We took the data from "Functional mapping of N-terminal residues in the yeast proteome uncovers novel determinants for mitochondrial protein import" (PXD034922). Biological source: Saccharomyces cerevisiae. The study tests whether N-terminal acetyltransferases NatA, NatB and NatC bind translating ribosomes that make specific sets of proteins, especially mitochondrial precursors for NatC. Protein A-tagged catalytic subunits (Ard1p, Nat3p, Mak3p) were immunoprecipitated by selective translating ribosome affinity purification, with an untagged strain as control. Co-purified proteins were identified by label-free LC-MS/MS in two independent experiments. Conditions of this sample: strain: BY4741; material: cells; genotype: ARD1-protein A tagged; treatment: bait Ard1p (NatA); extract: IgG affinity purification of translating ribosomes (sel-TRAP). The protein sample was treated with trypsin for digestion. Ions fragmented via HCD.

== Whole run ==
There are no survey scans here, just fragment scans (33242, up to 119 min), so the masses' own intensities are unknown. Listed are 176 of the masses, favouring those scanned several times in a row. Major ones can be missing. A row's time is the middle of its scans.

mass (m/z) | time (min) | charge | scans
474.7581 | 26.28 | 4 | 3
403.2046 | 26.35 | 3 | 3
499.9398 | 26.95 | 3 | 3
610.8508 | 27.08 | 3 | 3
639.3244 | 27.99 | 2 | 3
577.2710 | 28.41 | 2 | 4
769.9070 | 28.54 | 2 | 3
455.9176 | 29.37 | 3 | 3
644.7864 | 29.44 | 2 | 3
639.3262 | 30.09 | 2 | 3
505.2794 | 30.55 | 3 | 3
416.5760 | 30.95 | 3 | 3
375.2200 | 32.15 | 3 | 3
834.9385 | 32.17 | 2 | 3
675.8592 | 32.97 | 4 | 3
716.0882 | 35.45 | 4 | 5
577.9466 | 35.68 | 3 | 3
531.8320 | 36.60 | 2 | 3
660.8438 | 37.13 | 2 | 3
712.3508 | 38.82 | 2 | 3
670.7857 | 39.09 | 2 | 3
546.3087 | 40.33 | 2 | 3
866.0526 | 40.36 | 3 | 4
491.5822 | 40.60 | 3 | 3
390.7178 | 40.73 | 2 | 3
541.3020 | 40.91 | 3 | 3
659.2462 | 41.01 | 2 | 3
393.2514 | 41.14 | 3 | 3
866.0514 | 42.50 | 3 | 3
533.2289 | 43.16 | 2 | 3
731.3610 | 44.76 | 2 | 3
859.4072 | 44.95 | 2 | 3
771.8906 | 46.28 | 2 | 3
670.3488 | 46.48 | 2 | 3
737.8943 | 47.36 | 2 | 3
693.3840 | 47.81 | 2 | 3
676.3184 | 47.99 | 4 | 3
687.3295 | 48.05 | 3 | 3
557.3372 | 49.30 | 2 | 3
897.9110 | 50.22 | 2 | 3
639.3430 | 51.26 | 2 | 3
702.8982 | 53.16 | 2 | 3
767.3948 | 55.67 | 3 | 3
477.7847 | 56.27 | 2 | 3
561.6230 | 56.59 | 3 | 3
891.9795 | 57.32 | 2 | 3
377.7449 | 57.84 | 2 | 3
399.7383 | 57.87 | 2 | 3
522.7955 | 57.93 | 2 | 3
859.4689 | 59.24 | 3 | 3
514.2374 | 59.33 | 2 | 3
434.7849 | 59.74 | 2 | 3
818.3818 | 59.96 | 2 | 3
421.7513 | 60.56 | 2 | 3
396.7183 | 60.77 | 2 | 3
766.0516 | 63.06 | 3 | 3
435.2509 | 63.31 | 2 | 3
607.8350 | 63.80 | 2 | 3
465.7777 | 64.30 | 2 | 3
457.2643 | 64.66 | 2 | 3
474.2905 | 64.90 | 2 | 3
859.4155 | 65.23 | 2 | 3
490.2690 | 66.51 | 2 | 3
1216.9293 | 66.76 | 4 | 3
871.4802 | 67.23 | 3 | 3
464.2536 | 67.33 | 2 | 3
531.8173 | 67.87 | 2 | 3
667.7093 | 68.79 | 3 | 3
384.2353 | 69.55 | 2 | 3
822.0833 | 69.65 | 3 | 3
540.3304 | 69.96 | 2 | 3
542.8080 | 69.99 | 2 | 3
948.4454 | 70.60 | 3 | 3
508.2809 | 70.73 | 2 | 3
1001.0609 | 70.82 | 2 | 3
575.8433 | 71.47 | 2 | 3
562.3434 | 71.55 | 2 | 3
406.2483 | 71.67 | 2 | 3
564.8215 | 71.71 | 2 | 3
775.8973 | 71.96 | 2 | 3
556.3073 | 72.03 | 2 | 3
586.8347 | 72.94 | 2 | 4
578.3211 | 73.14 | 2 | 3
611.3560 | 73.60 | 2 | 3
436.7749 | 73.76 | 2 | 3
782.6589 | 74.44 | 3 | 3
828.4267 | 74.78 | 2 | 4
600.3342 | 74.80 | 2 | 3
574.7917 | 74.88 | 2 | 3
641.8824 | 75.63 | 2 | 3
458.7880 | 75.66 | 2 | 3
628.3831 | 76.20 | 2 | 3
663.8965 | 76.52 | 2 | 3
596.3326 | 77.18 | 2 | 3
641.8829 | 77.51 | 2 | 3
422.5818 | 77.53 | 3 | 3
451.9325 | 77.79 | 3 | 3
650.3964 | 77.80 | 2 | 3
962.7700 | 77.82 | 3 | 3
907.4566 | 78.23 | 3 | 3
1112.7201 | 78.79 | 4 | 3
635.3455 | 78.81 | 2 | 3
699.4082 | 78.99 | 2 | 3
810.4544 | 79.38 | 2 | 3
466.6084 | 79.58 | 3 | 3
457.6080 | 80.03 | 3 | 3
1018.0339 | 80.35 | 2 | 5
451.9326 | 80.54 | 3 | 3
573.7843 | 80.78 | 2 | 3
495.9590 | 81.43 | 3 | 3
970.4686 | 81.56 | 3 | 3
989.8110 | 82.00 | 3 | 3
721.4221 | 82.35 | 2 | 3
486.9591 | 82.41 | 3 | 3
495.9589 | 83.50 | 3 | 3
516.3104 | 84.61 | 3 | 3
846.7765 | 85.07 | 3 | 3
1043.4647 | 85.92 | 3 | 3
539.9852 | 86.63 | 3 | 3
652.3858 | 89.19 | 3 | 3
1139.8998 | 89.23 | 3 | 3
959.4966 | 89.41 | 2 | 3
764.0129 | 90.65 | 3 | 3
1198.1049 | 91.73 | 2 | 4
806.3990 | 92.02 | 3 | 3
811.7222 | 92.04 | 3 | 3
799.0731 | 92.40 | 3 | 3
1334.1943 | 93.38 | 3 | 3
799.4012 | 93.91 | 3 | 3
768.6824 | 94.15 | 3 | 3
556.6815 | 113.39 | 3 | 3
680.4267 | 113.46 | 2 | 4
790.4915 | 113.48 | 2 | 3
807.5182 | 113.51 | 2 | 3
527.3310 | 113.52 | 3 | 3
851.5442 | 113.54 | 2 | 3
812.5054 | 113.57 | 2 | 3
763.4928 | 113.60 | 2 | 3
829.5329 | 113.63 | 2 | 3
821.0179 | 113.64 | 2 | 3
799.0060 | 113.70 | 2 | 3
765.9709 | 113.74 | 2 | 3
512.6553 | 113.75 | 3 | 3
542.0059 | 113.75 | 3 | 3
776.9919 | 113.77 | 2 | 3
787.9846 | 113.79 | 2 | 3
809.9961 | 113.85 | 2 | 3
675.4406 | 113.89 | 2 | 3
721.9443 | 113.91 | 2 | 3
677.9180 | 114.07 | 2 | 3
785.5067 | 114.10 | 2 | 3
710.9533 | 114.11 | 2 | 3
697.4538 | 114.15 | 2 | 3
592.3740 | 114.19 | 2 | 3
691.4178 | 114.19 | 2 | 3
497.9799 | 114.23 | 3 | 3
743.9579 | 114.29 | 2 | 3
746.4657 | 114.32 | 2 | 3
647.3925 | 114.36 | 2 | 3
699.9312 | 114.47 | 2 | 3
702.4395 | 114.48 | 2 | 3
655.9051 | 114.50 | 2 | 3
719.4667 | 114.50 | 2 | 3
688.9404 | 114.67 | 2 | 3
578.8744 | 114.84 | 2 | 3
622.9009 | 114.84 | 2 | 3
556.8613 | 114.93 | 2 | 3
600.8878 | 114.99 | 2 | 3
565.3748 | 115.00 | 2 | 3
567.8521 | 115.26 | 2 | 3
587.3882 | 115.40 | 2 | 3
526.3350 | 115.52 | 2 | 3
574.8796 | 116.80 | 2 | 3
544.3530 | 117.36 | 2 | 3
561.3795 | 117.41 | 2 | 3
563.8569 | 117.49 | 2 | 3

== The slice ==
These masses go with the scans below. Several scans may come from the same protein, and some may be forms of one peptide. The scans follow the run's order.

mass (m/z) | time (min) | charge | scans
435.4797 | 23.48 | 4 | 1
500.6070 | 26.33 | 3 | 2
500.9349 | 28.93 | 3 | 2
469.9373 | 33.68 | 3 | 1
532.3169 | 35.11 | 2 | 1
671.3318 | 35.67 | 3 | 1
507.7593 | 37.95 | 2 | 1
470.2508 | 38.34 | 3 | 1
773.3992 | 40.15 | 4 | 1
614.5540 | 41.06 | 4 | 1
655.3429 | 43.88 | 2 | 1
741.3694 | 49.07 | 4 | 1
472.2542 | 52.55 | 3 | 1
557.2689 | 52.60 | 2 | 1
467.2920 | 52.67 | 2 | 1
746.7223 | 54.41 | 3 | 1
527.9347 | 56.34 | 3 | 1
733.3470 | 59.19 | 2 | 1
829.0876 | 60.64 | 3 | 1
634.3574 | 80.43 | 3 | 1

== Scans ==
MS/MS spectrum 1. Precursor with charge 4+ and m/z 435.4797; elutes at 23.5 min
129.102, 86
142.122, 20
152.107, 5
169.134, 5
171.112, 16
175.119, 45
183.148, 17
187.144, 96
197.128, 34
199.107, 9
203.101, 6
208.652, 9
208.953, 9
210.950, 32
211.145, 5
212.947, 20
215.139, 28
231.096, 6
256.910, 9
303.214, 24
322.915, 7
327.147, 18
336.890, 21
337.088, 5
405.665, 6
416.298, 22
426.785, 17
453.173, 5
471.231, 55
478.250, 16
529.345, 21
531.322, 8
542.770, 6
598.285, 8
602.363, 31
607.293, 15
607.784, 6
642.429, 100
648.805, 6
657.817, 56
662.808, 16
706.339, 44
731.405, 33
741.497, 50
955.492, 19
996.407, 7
Peak identities: [(187.144, "a2"), (657.817, "y11++"), (471.231, "y12+++"), (175.119, "y1"), (706.339, "y12++"), (197.128, "b2-H2O"), (731.405, "y6"), (602.363, "y5"), (215.139, "b2"), (303.214, "y2"), (416.298, "y3"), (955.492, "y8"), (183.148, "int(LP-CO)"), (478.250, "y8++"), (171.112, "int(PT-CO)"), (607.293, "y10++"), (208.652, "y3++"), (199.107, "int(PT)"), (531.322, "y4"), (598.285, "y10-H2O++"), (231.096, "int(TE)"), (542.770, "y9++"), (648.805, "y11-H2O++"), (203.101, "int(TE-CO)"), (211.145, "int(LP)"), (453.173, "int(HEAD)")]
Match: ITLPTEESHEADIKR [firm, 99%]
Protein: Serine/threonine-protein kinase BUR1 (SGV1, P23293)

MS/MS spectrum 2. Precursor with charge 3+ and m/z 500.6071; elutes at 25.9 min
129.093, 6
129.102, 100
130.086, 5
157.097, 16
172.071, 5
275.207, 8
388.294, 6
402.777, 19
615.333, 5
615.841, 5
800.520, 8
Peak identities: [(129.102, "a2"), (157.097, "b2"), (800.520, "y7"), (275.207, "y2"), (388.294, "y3"), (615.333, "y11++"), (130.086, "y1-NH3"), (172.071, "int(NG)")]
Match: GVNGDEQDAILLKK [good, 90%]
Protein: N-alpha-acetyltransferase NAT5 (NAT5, Q08689)

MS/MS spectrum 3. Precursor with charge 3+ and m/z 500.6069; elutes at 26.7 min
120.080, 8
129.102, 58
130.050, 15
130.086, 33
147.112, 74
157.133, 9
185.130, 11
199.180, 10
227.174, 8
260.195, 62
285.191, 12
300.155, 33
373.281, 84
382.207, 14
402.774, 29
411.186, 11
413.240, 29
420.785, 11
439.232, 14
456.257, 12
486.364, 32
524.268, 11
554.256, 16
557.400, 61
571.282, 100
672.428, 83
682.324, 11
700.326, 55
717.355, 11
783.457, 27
Peak identities: [(571.282, "b6"), (373.281, "y3"), (672.428, "y6"), (147.112, "y1"), (260.195, "y2"), (557.400, "y5"), (129.102, "y1-H2O"), (700.326, "b7"), (130.086, "y1-NH3"), (300.155, "int(DAI)"), (486.364, "y4"), (413.240, "int(DAIL)"), (783.457, "y7-NH3"), (554.256, "b6-NH3"), (439.232, "b5-NH3"), (382.207, "b4-NH3"), (456.257, "b5"), (285.191, "b3"), (185.130, "int(AI)"), (199.180, "int(IL-CO)"), (157.133, "int(AI-CO)"), (227.174, "int(IL)")]
Match: KGVNGDEQDAILLK [firm, 99%]
Protein: N-alpha-acetyltransferase NAT5 (NAT5, Q08689)

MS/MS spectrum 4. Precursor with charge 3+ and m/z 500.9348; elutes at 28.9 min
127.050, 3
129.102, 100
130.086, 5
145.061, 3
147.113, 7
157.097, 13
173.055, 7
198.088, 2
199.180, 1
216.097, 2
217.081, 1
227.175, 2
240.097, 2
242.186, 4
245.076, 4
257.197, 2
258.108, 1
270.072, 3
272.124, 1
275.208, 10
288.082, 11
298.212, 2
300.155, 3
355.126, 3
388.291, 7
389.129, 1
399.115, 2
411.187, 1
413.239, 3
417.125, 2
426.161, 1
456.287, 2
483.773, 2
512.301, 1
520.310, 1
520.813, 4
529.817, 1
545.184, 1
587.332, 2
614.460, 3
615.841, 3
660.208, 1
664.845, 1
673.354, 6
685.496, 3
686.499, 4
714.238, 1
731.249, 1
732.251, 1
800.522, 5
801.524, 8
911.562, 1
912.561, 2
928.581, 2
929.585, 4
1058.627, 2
Against scan 2, the neutral mass is about 0.98 Da heavier. Recurring here: that scan's b2, y2, y3 and y7.
Peak identities: [(129.102, "a2"), (157.097, "b2"), (288.082, "int(N[Deamidated]GD)"), (275.208, "y2"), (147.113, "y1"), (173.055, "int(N[Deamidated]G)"), (388.291, "y3"), (130.086, "y1-NH3"), (800.522, "y7"), (242.186, "int(LK)"), (245.076, "int(DE)"), (145.061, "int(N[Deamidated]G-CO)"), (685.496, "y6"), (300.155, "int(DAI)"), (614.460, "y5"), (413.239, "int(DAIL)"), (240.097, "int(EQ-H2O)"), (417.125, "int(N[Deamidated]GDE)"), (257.197, "y2-H2O"), (928.581, "y8"), (298.212, "int(AIL)"), (227.175, "int(IL)"), (258.108, "int(EQ)"), (426.161, "b5-H2O"), (911.562, "y8-NH3"), (272.124, "b3"), (217.081, "int(DE-CO)"), (520.310, "y9-H2O++"), (199.180, "int(IL-CO)")]
Match: GVN[Deamidated]GDEQDAILLKK [firm, 99%]
Protein: N-alpha-acetyltransferase NAT5 (NAT5, Q08689)

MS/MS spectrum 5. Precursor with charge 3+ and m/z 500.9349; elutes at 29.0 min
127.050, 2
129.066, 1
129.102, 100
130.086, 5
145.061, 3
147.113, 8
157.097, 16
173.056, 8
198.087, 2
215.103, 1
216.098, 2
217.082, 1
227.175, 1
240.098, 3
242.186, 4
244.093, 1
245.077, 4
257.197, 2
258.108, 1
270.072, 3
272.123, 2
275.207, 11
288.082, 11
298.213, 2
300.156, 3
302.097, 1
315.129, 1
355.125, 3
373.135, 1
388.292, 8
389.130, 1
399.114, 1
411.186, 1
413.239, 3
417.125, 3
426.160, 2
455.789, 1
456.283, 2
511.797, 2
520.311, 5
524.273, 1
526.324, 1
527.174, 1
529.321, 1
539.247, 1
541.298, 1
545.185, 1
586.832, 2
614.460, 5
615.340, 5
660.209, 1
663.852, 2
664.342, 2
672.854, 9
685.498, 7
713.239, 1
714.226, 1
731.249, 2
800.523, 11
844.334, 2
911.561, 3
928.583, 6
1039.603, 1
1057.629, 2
The same precursor as scan 4 and at about the same time. Shared peaks include that scan's b3, y1, y2, y3, y5, y6, y7 and y8.
Peak identities: [(129.102, "a2"), (157.097, "b2"), (288.082, "int(N[Deamidated]GD)"), (800.523, "y7"), (275.207, "y2"), (672.854, "y12++"), (388.292, "y3"), (173.056, "int(N[Deamidated]G)"), (147.113, "y1"), (685.498, "y6"), (928.583, "y8"), (615.340, "y11++"), (520.311, "y9-H2O++"), (130.086, "y1-NH3"), (614.460, "y5"), (242.186, "int(LK)"), (245.077, "int(DE)"), (911.561, "y8-NH3"), (417.125, "int(N[Deamidated]GDE)"), (413.239, "int(DAIL)"), (240.098, "int(EQ-H2O)"), (300.156, "int(DAI)"), (145.061, "int(N[Deamidated]G-CO)"), (355.125, "int(DEQ-H2O)"), (1057.629, "y9"), (216.098, "int(QD-CO)"), (663.852, "y12-H2O++"), (257.197, "y2-H2O"), (664.342, "y12-NH3++"), (456.283, "y8-NH3++"), (586.832, "y10++"), (298.213, "int(AIL)"), (426.160, "b5-H2O"), (272.123, "b3"), (217.082, "int(DE-CO)"), (258.108, "int(EQ)"), (244.093, "int(QD)"), (227.175, "int(IL)"), (529.321, "y9++"), (302.097, "int(GDE)"), (373.135, "int(DEQ)"), (455.789, "y8-H2O++"), (215.103, "int(VN[Deamidated])"), (315.129, "int(QDA)")]
Match: GVN[Deamidated]GDEQDAILLKK [firm, 99%]
Protein: N-alpha-acetyltransferase NAT5 (NAT5, Q08689)

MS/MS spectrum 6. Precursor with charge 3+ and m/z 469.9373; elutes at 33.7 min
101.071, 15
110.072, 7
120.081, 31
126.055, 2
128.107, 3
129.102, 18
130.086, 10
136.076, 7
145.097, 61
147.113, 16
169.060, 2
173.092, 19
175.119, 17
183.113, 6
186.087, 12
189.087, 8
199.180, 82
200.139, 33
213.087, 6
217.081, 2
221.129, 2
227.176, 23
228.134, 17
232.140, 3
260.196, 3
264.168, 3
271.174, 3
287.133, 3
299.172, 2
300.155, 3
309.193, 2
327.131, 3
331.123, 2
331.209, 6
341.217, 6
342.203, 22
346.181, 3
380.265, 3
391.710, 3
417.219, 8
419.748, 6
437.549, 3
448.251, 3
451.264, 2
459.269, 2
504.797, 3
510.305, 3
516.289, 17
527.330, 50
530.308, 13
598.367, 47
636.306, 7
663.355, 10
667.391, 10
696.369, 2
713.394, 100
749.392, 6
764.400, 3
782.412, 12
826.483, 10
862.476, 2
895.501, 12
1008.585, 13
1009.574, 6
Peak identities: [(145.097, "a2"), (342.203, "int(LID)"), (173.092, "b2"), (129.102, "y1-H2O"), (147.113, "y1"), (1008.585, "y9"), (895.501, "y8"), (782.412, "y7"), (130.086, "y1-NH3"), (667.391, "y6"), (110.072, "imm H"), (341.217, "int(NIL)"), (260.196, "y2"), (448.251, "y8++"), (391.710, "y7++"), (764.400, "y7-H2O"), (504.797, "y9++"), (287.133, "b3"), (299.172, "int(ANI)")]
Match: TANILIDHNGVLK [firm, 99%]
Protein: Serine/threonine-protein kinase BUR1 (SGV1, P23293)

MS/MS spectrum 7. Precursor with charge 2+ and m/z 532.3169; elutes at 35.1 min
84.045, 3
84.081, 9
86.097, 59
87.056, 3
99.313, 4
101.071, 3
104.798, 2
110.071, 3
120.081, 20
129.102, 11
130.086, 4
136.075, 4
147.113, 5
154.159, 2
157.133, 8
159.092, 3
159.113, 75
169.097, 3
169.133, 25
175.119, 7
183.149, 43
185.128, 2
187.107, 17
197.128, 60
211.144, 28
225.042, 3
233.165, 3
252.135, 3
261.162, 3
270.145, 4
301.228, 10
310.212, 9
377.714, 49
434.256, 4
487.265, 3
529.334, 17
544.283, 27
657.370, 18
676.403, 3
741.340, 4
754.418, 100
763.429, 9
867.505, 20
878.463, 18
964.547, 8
Peak identities: [(754.418, "y7"), (197.128, "b2"), (86.097, "imm L/I"), (377.714, "y7++"), (183.149, "int(PL-CO)"), (211.144, "int(PL)"), (544.283, "y5"), (169.133, "a2"), (867.505, "y8"), (657.370, "y6"), (310.212, "b3"), (175.119, "y1"), (434.256, "y8++"), (487.265, "y4"), (101.071, "imm Q"), (84.045, "imm Q-NH3")]
Match: VPLPLGPQSR [firm, 99%]
Protein: Serine/threonine-protein kinase BUR1 (SGV1, P23293)

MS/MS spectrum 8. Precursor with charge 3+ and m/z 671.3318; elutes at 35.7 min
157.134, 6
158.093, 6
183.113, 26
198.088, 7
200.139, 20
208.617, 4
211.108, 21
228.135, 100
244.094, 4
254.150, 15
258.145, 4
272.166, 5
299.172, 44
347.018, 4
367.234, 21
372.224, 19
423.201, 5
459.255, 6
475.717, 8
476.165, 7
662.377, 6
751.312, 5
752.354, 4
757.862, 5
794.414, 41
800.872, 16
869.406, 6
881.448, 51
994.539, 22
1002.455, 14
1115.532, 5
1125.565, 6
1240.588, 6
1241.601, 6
Peak identities: [(228.135, "b2"), (881.448, "y8"), (299.172, "b3"), (794.414, "y7"), (994.539, "y9"), (211.108, "b2-NH3"), (200.139, "a2"), (372.224, "y3"), (800.872, "y15++"), (1241.601, "y11 13C"), (459.255, "y4"), (1125.565, "y10"), (1240.588, "y11"), (869.406, "b17++"), (423.201, "int(SPTH)"), (258.145, "y2-NH3")]
Match: LNALSSDADMLSPTHSPQK [firm, 99%]
Protein: Transcriptional regulatory protein DOT6 (DOT6, P40059)

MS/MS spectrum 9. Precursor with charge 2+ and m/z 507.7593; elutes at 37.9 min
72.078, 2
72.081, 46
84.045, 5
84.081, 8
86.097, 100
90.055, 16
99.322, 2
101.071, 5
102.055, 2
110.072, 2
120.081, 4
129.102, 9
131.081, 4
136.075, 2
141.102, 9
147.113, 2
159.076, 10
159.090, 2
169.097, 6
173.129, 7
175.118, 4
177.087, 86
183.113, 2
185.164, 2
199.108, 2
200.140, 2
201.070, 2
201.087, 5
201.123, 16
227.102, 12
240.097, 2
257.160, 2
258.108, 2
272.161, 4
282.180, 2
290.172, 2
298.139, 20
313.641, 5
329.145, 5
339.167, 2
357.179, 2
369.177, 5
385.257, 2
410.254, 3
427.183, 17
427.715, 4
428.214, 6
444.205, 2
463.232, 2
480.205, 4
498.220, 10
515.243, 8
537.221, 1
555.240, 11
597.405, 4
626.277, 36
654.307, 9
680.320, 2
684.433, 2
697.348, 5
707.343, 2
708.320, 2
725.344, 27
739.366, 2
Peak identities: [(86.097, "imm L/I"), (177.087, "y2"), (72.081, "imm V"), (626.277, "b6"), (725.344, "b7"), (298.139, "b3"), (427.183, "int(PEAE)"), (201.123, "int(LS)"), (90.055, "y1"), (227.102, "int(PE)"), (555.240, "int(PEAEQ)"), (159.076, "y2-H2O"), (498.220, "b5"), (654.307, "int(PEAEQV)"), (141.102, "a2"), (173.129, "int(LS-CO)"), (169.097, "b2"), (428.214, "int(AEQV)"), (697.348, "a7"), (329.145, "int(AEQ)"), (101.071, "imm Q"), (369.177, "b4"), (201.087, "int(EA)"), (84.045, "imm E-H2O"), (272.161, "y3-H2O"), (480.205, "b5-H2O"), (199.108, "int(PE-CO)"), (708.320, "b7-NH3"), (183.113, "int(LS-H2O)"), (339.167, "int(EQV-H2O)"), (258.108, "int(EQ)"), (707.343, "b7-H2O"), (357.179, "int(EQV)"), (240.097, "int(EQ-H2O)"), (102.055, "imm E"), (290.172, "y3")]
Match: APEAEQVLSA [firm, 99%]
Protein: Large ribosomal subunit protein eL13B (RPL13B, P40212) (or a close relative)

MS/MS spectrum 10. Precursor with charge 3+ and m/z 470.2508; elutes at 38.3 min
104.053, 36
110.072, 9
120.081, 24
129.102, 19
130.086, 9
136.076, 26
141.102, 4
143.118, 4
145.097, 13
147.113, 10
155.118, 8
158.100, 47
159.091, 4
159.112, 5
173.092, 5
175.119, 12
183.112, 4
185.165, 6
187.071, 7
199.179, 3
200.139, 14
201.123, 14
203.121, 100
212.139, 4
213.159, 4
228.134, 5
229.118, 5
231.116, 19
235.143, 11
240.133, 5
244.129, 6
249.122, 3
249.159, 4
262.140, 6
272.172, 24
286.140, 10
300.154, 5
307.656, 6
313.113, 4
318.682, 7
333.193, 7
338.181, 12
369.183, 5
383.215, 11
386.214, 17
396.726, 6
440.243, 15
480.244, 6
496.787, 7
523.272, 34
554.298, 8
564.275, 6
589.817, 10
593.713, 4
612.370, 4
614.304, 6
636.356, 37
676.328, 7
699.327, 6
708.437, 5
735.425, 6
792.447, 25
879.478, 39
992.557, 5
Peak identities: [(203.121, "a2"), (879.478, "y8"), (636.356, "y5"), (104.053, "imm M"), (523.272, "y4"), (792.447, "y7"), (272.172, "y2"), (231.116, "b2"), (386.214, "y3"), (440.243, "y8++"), (201.123, "int(LS)"), (175.119, "y1"), (286.140, "int(VAD)"), (589.817, "y11++"), (110.072, "imm H"), (554.298, "y10++"), (496.787, "y9++"), (187.071, "int(AD)"), (318.682, "y5++"), (396.726, "y7++"), (735.425, "y6"), (244.129, "int(SGV)"), (185.165, "int(VL-CO)"), (262.140, "y4++"), (992.557, "y9"), (369.183, "y3-NH3"), (229.118, "int(DL)"), (300.154, "int(ADL)"), (183.112, "int(LS-H2O)"), (213.159, "int(VL)")]
Match: MVADLSGVLHNPR [firm, 99%]
Protein: Serine/threonine-protein kinase BUR1 (SGV1, P23293)

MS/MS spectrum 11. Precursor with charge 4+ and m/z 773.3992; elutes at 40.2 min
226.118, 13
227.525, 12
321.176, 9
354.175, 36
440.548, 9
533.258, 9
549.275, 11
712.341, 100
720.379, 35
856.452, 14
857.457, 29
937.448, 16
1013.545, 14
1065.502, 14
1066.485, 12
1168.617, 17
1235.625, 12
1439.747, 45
Peak identities: [(712.341, "b6"), (1439.747, "y14"), (354.175, "int(PQQ)"), (720.379, "y14++"), (1168.617, "y11"), (937.448, "b8"), (1065.502, "b9"), (1013.545, "y20++"), (226.118, "int(PQ)"), (1235.625, "b11"), (549.275, "b5"), (321.176, "y3"), (533.258, "b9++")]
Match: RSSFAYPQQVAITTTPSSPNSSHVLLSSK [good, 90%]
Protein: Transcriptional regulatory protein DOT6 (DOT6, P40059)

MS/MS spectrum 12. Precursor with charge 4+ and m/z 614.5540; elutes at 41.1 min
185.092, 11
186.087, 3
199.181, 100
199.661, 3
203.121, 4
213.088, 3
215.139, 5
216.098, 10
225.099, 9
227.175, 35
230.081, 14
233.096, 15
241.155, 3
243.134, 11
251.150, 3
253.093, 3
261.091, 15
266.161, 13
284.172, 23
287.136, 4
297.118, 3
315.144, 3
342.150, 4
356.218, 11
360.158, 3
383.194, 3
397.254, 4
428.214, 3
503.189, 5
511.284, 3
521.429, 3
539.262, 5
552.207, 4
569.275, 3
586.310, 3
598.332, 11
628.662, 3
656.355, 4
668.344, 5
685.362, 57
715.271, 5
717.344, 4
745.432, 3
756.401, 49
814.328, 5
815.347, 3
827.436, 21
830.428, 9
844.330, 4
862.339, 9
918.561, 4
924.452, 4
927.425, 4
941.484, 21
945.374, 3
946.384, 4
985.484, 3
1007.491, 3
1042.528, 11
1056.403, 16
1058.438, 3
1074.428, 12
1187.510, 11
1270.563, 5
Peak identities: [(199.181, "a2"), (685.362, "y6"), (756.401, "y7"), (227.175, "b2"), (284.172, "y2"), (827.436, "y8"), (941.484, "y9"), (233.096, "int(EM-CO)"), (261.091, "int(EM)"), (266.161, "y2-H2O"), (185.092, "int(SP)"), (243.134, "int(IE)"), (598.332, "y5"), (1042.528, "y10"), (356.218, "b3"), (216.098, "int(TN)"), (225.099, "int(HS)"), (215.139, "int(IT)"), (503.189, "int(YDHS)"), (397.254, "y3"), (924.452, "y9-NH3"), (342.150, "int(EMV-H2O)"), (287.136, "int(TNA)"), (213.088, "int(PD)"), (360.158, "int(EMV)"), (251.150, "int(LH)"), (253.093, "int(DH)"), (186.087, "int(NA)")]
Match: LIEMVYDHSPDITNAASSNLHK [good, 90%]
Protein: Serine/threonine-protein kinase BUR1 (SGV1, P23293)

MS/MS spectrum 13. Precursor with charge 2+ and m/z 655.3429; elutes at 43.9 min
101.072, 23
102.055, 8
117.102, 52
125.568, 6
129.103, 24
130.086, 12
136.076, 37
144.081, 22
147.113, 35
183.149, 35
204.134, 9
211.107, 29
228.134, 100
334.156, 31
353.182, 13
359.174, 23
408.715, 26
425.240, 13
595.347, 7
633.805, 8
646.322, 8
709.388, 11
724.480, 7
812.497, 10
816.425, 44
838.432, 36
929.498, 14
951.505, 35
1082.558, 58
Peak identities: [(228.134, "b2"), (1082.558, "y9"), (838.432, "y7"), (951.505, "y8"), (147.113, "y1"), (211.107, "b2-NH3"), (129.103, "y1-H2O"), (359.174, "b3"), (101.072, "imm Q"), (130.086, "y1-NH3"), (709.388, "y6"), (102.055, "imm E"), (595.347, "y5")]
Match: VQMIENSFTIK [firm, 99%]
Protein: Protein THP3 (THP3, Q12049)

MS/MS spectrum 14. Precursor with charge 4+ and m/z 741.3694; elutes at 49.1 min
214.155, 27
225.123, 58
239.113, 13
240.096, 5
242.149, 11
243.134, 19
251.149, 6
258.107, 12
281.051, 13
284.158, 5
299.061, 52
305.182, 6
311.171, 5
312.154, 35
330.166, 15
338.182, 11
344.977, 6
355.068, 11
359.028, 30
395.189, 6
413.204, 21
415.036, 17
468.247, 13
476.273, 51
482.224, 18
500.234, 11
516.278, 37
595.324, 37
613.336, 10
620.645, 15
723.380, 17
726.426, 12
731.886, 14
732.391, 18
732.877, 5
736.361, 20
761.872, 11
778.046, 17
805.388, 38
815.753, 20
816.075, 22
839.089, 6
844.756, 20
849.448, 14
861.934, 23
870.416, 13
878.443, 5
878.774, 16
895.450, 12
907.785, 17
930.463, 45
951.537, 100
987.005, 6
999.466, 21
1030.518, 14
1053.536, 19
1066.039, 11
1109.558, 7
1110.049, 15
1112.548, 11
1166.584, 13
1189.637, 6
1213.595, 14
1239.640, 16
Peak identities: [(951.537, "y8"), (225.123, "b2-H2O"), (476.273, "y8++"), (930.463, "y16++"), (805.388, "y14++"), (595.324, "y10++"), (312.154, "b3-H2O"), (214.155, "int(QL-CO)"), (861.934, "y15++"), (413.204, "b4-H2O"), (844.756, "y23+++"), (815.753, "y22+++"), (243.134, "b2"), (778.046, "y21+++"), (878.774, "y24+++ 13C"), (620.645, "y16+++"), (330.166, "b3"), (1030.518, "y18++"), (1166.584, "y21++"), (239.113, "int(TH)"), (726.426, "y6"), (242.149, "int(QL)"), (1066.039, "y19++"), (338.182, "int(SIH)"), (761.872, "y13++"), (500.234, "b5-H2O"), (613.336, "y5"), (1109.558, "y20++"), (1189.637, "y10"), (251.149, "int(IH)"), (987.005, "y17++"), (878.443, "y24+++")]
Match: [Acetyl]-SISTSLNSASIHLSSMDTHPQLHSLTR [firm, 99%]
Protein: Transcriptional regulatory protein DOT6 (DOT6, P40059)

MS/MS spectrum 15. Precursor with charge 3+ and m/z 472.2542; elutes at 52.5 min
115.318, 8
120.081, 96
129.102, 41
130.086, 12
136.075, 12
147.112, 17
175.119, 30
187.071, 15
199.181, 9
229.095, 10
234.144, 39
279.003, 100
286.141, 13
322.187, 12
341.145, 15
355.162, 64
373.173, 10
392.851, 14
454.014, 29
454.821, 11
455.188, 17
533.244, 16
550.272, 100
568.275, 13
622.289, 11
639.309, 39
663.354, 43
Peak identities: [(550.272, "y4"), (120.081, "imm F"), (663.354, "y5"), (639.309, "b6"), (175.119, "y1"), (455.188, "b4"), (533.244, "y4-NH3"), (341.145, "int(PQD)"), (568.275, "b5"), (322.187, "y2"), (229.095, "int(NN)")]
Match: NPQDIALLNNFR [firm, 99%]
Protein: Transcriptional regulatory protein DOT6 (DOT6, P40059)

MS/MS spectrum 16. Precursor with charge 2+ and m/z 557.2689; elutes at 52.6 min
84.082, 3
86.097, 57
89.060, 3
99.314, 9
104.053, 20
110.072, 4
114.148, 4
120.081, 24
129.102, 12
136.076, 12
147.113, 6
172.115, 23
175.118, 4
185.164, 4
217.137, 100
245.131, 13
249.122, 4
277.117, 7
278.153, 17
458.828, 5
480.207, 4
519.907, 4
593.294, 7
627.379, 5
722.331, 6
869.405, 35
Peak identities: [(217.137, "a2"), (86.097, "imm L/I"), (869.405, "y7"), (120.081, "imm F"), (104.053, "imm M"), (278.153, "y2"), (245.131, "b2"), (129.102, "y1-H2O"), (593.294, "y5"), (277.117, "int(FE)"), (147.113, "y1"), (722.331, "y6"), (480.207, "y4"), (249.122, "int(FE-CO)"), (84.082, "imm K-NH3")]
Match: MIFELSDMK [firm, 99%]
Protein: Protein THP3 (THP3, Q12049)

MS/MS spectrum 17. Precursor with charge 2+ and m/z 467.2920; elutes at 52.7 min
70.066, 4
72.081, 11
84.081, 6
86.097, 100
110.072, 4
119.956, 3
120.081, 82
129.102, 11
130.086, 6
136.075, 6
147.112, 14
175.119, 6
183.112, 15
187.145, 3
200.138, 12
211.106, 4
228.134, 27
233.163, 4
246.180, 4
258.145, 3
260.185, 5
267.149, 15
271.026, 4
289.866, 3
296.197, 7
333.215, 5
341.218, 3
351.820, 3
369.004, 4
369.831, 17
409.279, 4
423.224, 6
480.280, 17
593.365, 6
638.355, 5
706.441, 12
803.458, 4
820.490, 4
Peak identities: [(86.097, "imm L/I"), (120.081, "imm F"), (228.134, "b2"), (480.280, "y4"), (147.112, "y1"), (706.441, "y6"), (200.138, "a2"), (72.081, "imm V"), (129.102, "y1-H2O"), (593.365, "y5"), (130.086, "y1-NH3"), (84.081, "imm K-NH3"), (333.215, "y3"), (211.106, "b2-NH3"), (820.490, "y7"), (803.458, "y7-NH3"), (246.180, "y2"), (341.218, "b3")]
Match: LNLLFSVK [firm, 99%]
Protein: Golgi SNAP receptor complex member 1 (GOS1, P38736)

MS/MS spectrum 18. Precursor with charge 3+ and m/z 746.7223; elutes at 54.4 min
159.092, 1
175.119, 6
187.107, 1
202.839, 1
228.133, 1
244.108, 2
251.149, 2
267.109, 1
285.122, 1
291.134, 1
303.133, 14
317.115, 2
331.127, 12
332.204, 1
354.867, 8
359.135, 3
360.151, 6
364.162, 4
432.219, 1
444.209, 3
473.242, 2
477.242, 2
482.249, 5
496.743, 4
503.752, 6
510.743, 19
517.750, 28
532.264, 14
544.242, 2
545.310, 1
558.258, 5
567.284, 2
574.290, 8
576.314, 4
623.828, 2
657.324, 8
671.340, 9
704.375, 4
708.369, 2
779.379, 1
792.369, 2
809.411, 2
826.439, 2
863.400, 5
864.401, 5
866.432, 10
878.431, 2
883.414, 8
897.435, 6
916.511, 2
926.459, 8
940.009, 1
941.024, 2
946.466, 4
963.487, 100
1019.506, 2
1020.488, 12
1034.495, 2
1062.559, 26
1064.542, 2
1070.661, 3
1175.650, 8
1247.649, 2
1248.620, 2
Peak identities: nothing assigned
Match: unassigned

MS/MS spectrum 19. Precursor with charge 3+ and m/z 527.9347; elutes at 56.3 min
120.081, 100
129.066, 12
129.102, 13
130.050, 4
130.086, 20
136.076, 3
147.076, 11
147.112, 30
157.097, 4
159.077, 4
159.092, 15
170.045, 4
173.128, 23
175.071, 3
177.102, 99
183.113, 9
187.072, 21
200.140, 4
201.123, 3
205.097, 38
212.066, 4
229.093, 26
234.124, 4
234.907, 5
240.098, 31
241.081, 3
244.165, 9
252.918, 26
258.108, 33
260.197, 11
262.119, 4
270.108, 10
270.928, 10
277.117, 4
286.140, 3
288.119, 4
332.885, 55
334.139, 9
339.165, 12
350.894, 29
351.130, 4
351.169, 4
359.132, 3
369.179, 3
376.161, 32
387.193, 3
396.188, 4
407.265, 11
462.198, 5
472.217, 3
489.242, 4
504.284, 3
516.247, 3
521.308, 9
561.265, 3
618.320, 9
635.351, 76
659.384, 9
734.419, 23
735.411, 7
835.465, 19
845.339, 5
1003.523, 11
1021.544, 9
Peak identities: [(120.081, "imm F"), (177.102, "a2"), (635.351, "y5"), (205.097, "b2"), (258.108, "int(EQ)"), (376.161, "int(NNF)"), (240.098, "int(EQ-H2O)"), (147.112, "y1"), (229.093, "int(NN)"), (734.419, "y6"), (173.128, "int(TV-CO)"), (187.072, "int(GE)"), (130.086, "y1-NH3"), (835.465, "y7"), (129.102, "y1-H2O"), (407.265, "y3"), (260.197, "y2"), (1003.523, "y9-H2O"), (270.108, "int(GET-H2O)"), (618.320, "y5-NH3"), (183.113, "int(TV-H2O)"), (334.139, "b3"), (521.308, "y4"), (462.198, "b4"), (234.124, "int(NF-CO)"), (262.119, "int(NF)"), (159.077, "int(GE-CO)"), (288.119, "int(GET)"), (489.242, "int(NNFI)"), (157.097, "int(VG)"), (277.117, "int(FE)"), (201.123, "int(TV)"), (561.265, "b5"), (286.140, "int(VGE)"), (504.284, "y4-NH3")]
Match: GFEQVGETVNNFIK [firm, 99%]
Protein: N-alpha-acetyltransferase NAT5 (NAT5, Q08689)

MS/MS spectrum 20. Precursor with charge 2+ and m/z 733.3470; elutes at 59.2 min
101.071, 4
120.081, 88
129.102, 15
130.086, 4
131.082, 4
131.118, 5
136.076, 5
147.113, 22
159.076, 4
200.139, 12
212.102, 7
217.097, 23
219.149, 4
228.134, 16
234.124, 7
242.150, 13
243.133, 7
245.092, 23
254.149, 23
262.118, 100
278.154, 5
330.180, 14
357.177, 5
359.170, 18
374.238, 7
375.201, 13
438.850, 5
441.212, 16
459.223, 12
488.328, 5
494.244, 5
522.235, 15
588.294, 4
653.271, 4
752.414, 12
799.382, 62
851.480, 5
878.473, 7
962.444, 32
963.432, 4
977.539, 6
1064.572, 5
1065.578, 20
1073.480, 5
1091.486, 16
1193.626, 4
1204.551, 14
Peak identities: [(262.118, "b2"), (120.081, "imm F"), (799.382, "y6"), (962.444, "y7"), (245.092, "b2-NH3"), (147.113, "y1"), (359.170, "int(PNF)"), (1091.486, "y8"), (228.134, "int(NL)"), (441.212, "y3"), (522.235, "int(YPNF)"), (129.102, "y1-H2O"), (375.201, "b3"), (200.139, "int(NL-CO)"), (243.133, "int(LE)"), (212.102, "int(PN)"), (234.124, "a2"), (357.177, "int(NLE)"), (136.076, "imm Y"), (278.154, "y2"), (1073.480, "y8-H2O"), (130.086, "y1-NH3"), (653.271, "int(PNFYM)"), (588.294, "y4")]
Match: FNLEYPNFYMK [firm, 99%]
Protein: Nucleolar complex protein 4 (NOC4, Q06512)

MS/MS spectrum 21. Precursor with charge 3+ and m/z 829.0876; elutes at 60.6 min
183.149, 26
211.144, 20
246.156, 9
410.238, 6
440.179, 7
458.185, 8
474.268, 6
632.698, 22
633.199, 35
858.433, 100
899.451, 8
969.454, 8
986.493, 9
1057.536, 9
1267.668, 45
Peak identities: [(858.433, "y8"), (1267.668, "y12"), (183.149, "int(PI-CO)"), (211.144, "int(PI)"), (986.493, "y9"), (1057.536, "y10"), (246.156, "y2"), (458.185, "b4"), (899.451, "b9"), (440.179, "b4-H2O"), (474.268, "y4"), (410.238, "int(PIAQ)")]
Match: EAEQVLSAAATFPIAQPATDVEAR [good, 90%]
Protein: Large ribosomal subunit protein eL13B (RPL13B, P40212) (or a close relative)

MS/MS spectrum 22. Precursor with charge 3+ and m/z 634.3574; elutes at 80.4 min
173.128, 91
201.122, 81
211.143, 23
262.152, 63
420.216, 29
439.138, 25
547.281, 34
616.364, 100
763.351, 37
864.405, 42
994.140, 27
Peak identities: [(173.128, "a2"), (201.122, "b2"), (262.152, "y2"), (864.405, "y8"), (763.351, "y7"), (547.281, "y5"), (211.143, "int(PL)")]
Match: SLISILSPLITSEGLDSR [good, 90%]
Protein: Membrane-bound O-acyltransferase GUP1 (GUP1, P53154)

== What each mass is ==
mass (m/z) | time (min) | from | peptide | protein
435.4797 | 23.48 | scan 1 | ITLPTEESHEADIKR | SGV1
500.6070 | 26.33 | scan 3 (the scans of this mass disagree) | KGVNGDEQDAILLK | NAT5
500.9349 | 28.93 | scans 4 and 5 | GVN[Deamidated]GDEQDAILLKK | NAT5
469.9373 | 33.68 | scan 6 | TANILIDHNGVLK | SGV1
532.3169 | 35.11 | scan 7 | VPLPLGPQSR | SGV1
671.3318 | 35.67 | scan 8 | LNALSSDADMLSPTHSPQK | DOT6
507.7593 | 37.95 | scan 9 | APEAEQVLSA | RPL13B (or a close relative)
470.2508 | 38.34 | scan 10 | MVADLSGVLHNPR | SGV1
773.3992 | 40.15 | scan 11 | RSSFAYPQQVAITTTPSSPNSSHVLLSSK | DOT6
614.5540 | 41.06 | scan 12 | LIEMVYDHSPDITNAASSNLHK | SGV1
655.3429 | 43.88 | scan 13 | VQMIENSFTIK | THP3
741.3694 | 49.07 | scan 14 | [Acetyl]-SISTSLNSASIHLSSMDTHPQLHSLTR | DOT6
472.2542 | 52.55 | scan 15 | NPQDIALLNNFR | DOT6
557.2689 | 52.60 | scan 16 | MIFELSDMK | THP3
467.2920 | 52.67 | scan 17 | LNLLFSVK | GOS1
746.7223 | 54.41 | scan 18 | unknown | -
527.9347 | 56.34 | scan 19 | GFEQVGETVNNFIK | NAT5
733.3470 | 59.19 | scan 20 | FNLEYPNFYMK | NOC4
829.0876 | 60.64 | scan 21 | EAEQVLSAAATFPIAQPATDVEAR | RPL13B (or a close relative)
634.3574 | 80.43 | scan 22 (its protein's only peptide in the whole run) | SLISILSPLITSEGLDSR | GUP1 (rests on one peptide)

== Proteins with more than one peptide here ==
- Scans 1, 6, 7, 10 and 12: 5 peptides of Serine/threonine-protein kinase BUR1 (SGV1, P23293). These scans cover residues 122-143, 152-164, 198-210, 376-390 and 527-536 of its 657 residues.
- Scans 2, 3, 4, 5 and 19: 3 peptides of N-alpha-acetyltransferase NAT5 (NAT5, Q08689). These scans cover residues 146-173 of its 176 residues.
- Scans 8, 11, 14 and 15: 4 peptides of Transcriptional regulatory protein DOT6 (DOT6, P40059). These scans cover residues 2-28, 280-308, 476-494 and 607-618 of its 670 residues.
- Scans 9 and 21: 2 peptides of Large ribosomal subunit protein eL13B (RPL13B, P40212). These scans cover residues 132-157 of its 199 residues. Each could also come from a close relative.
- Scans 13 and 16: 2 peptides of Protein THP3 (THP3, Q12049). These scans cover residues 252-262 and 344-352 of its 470 residues.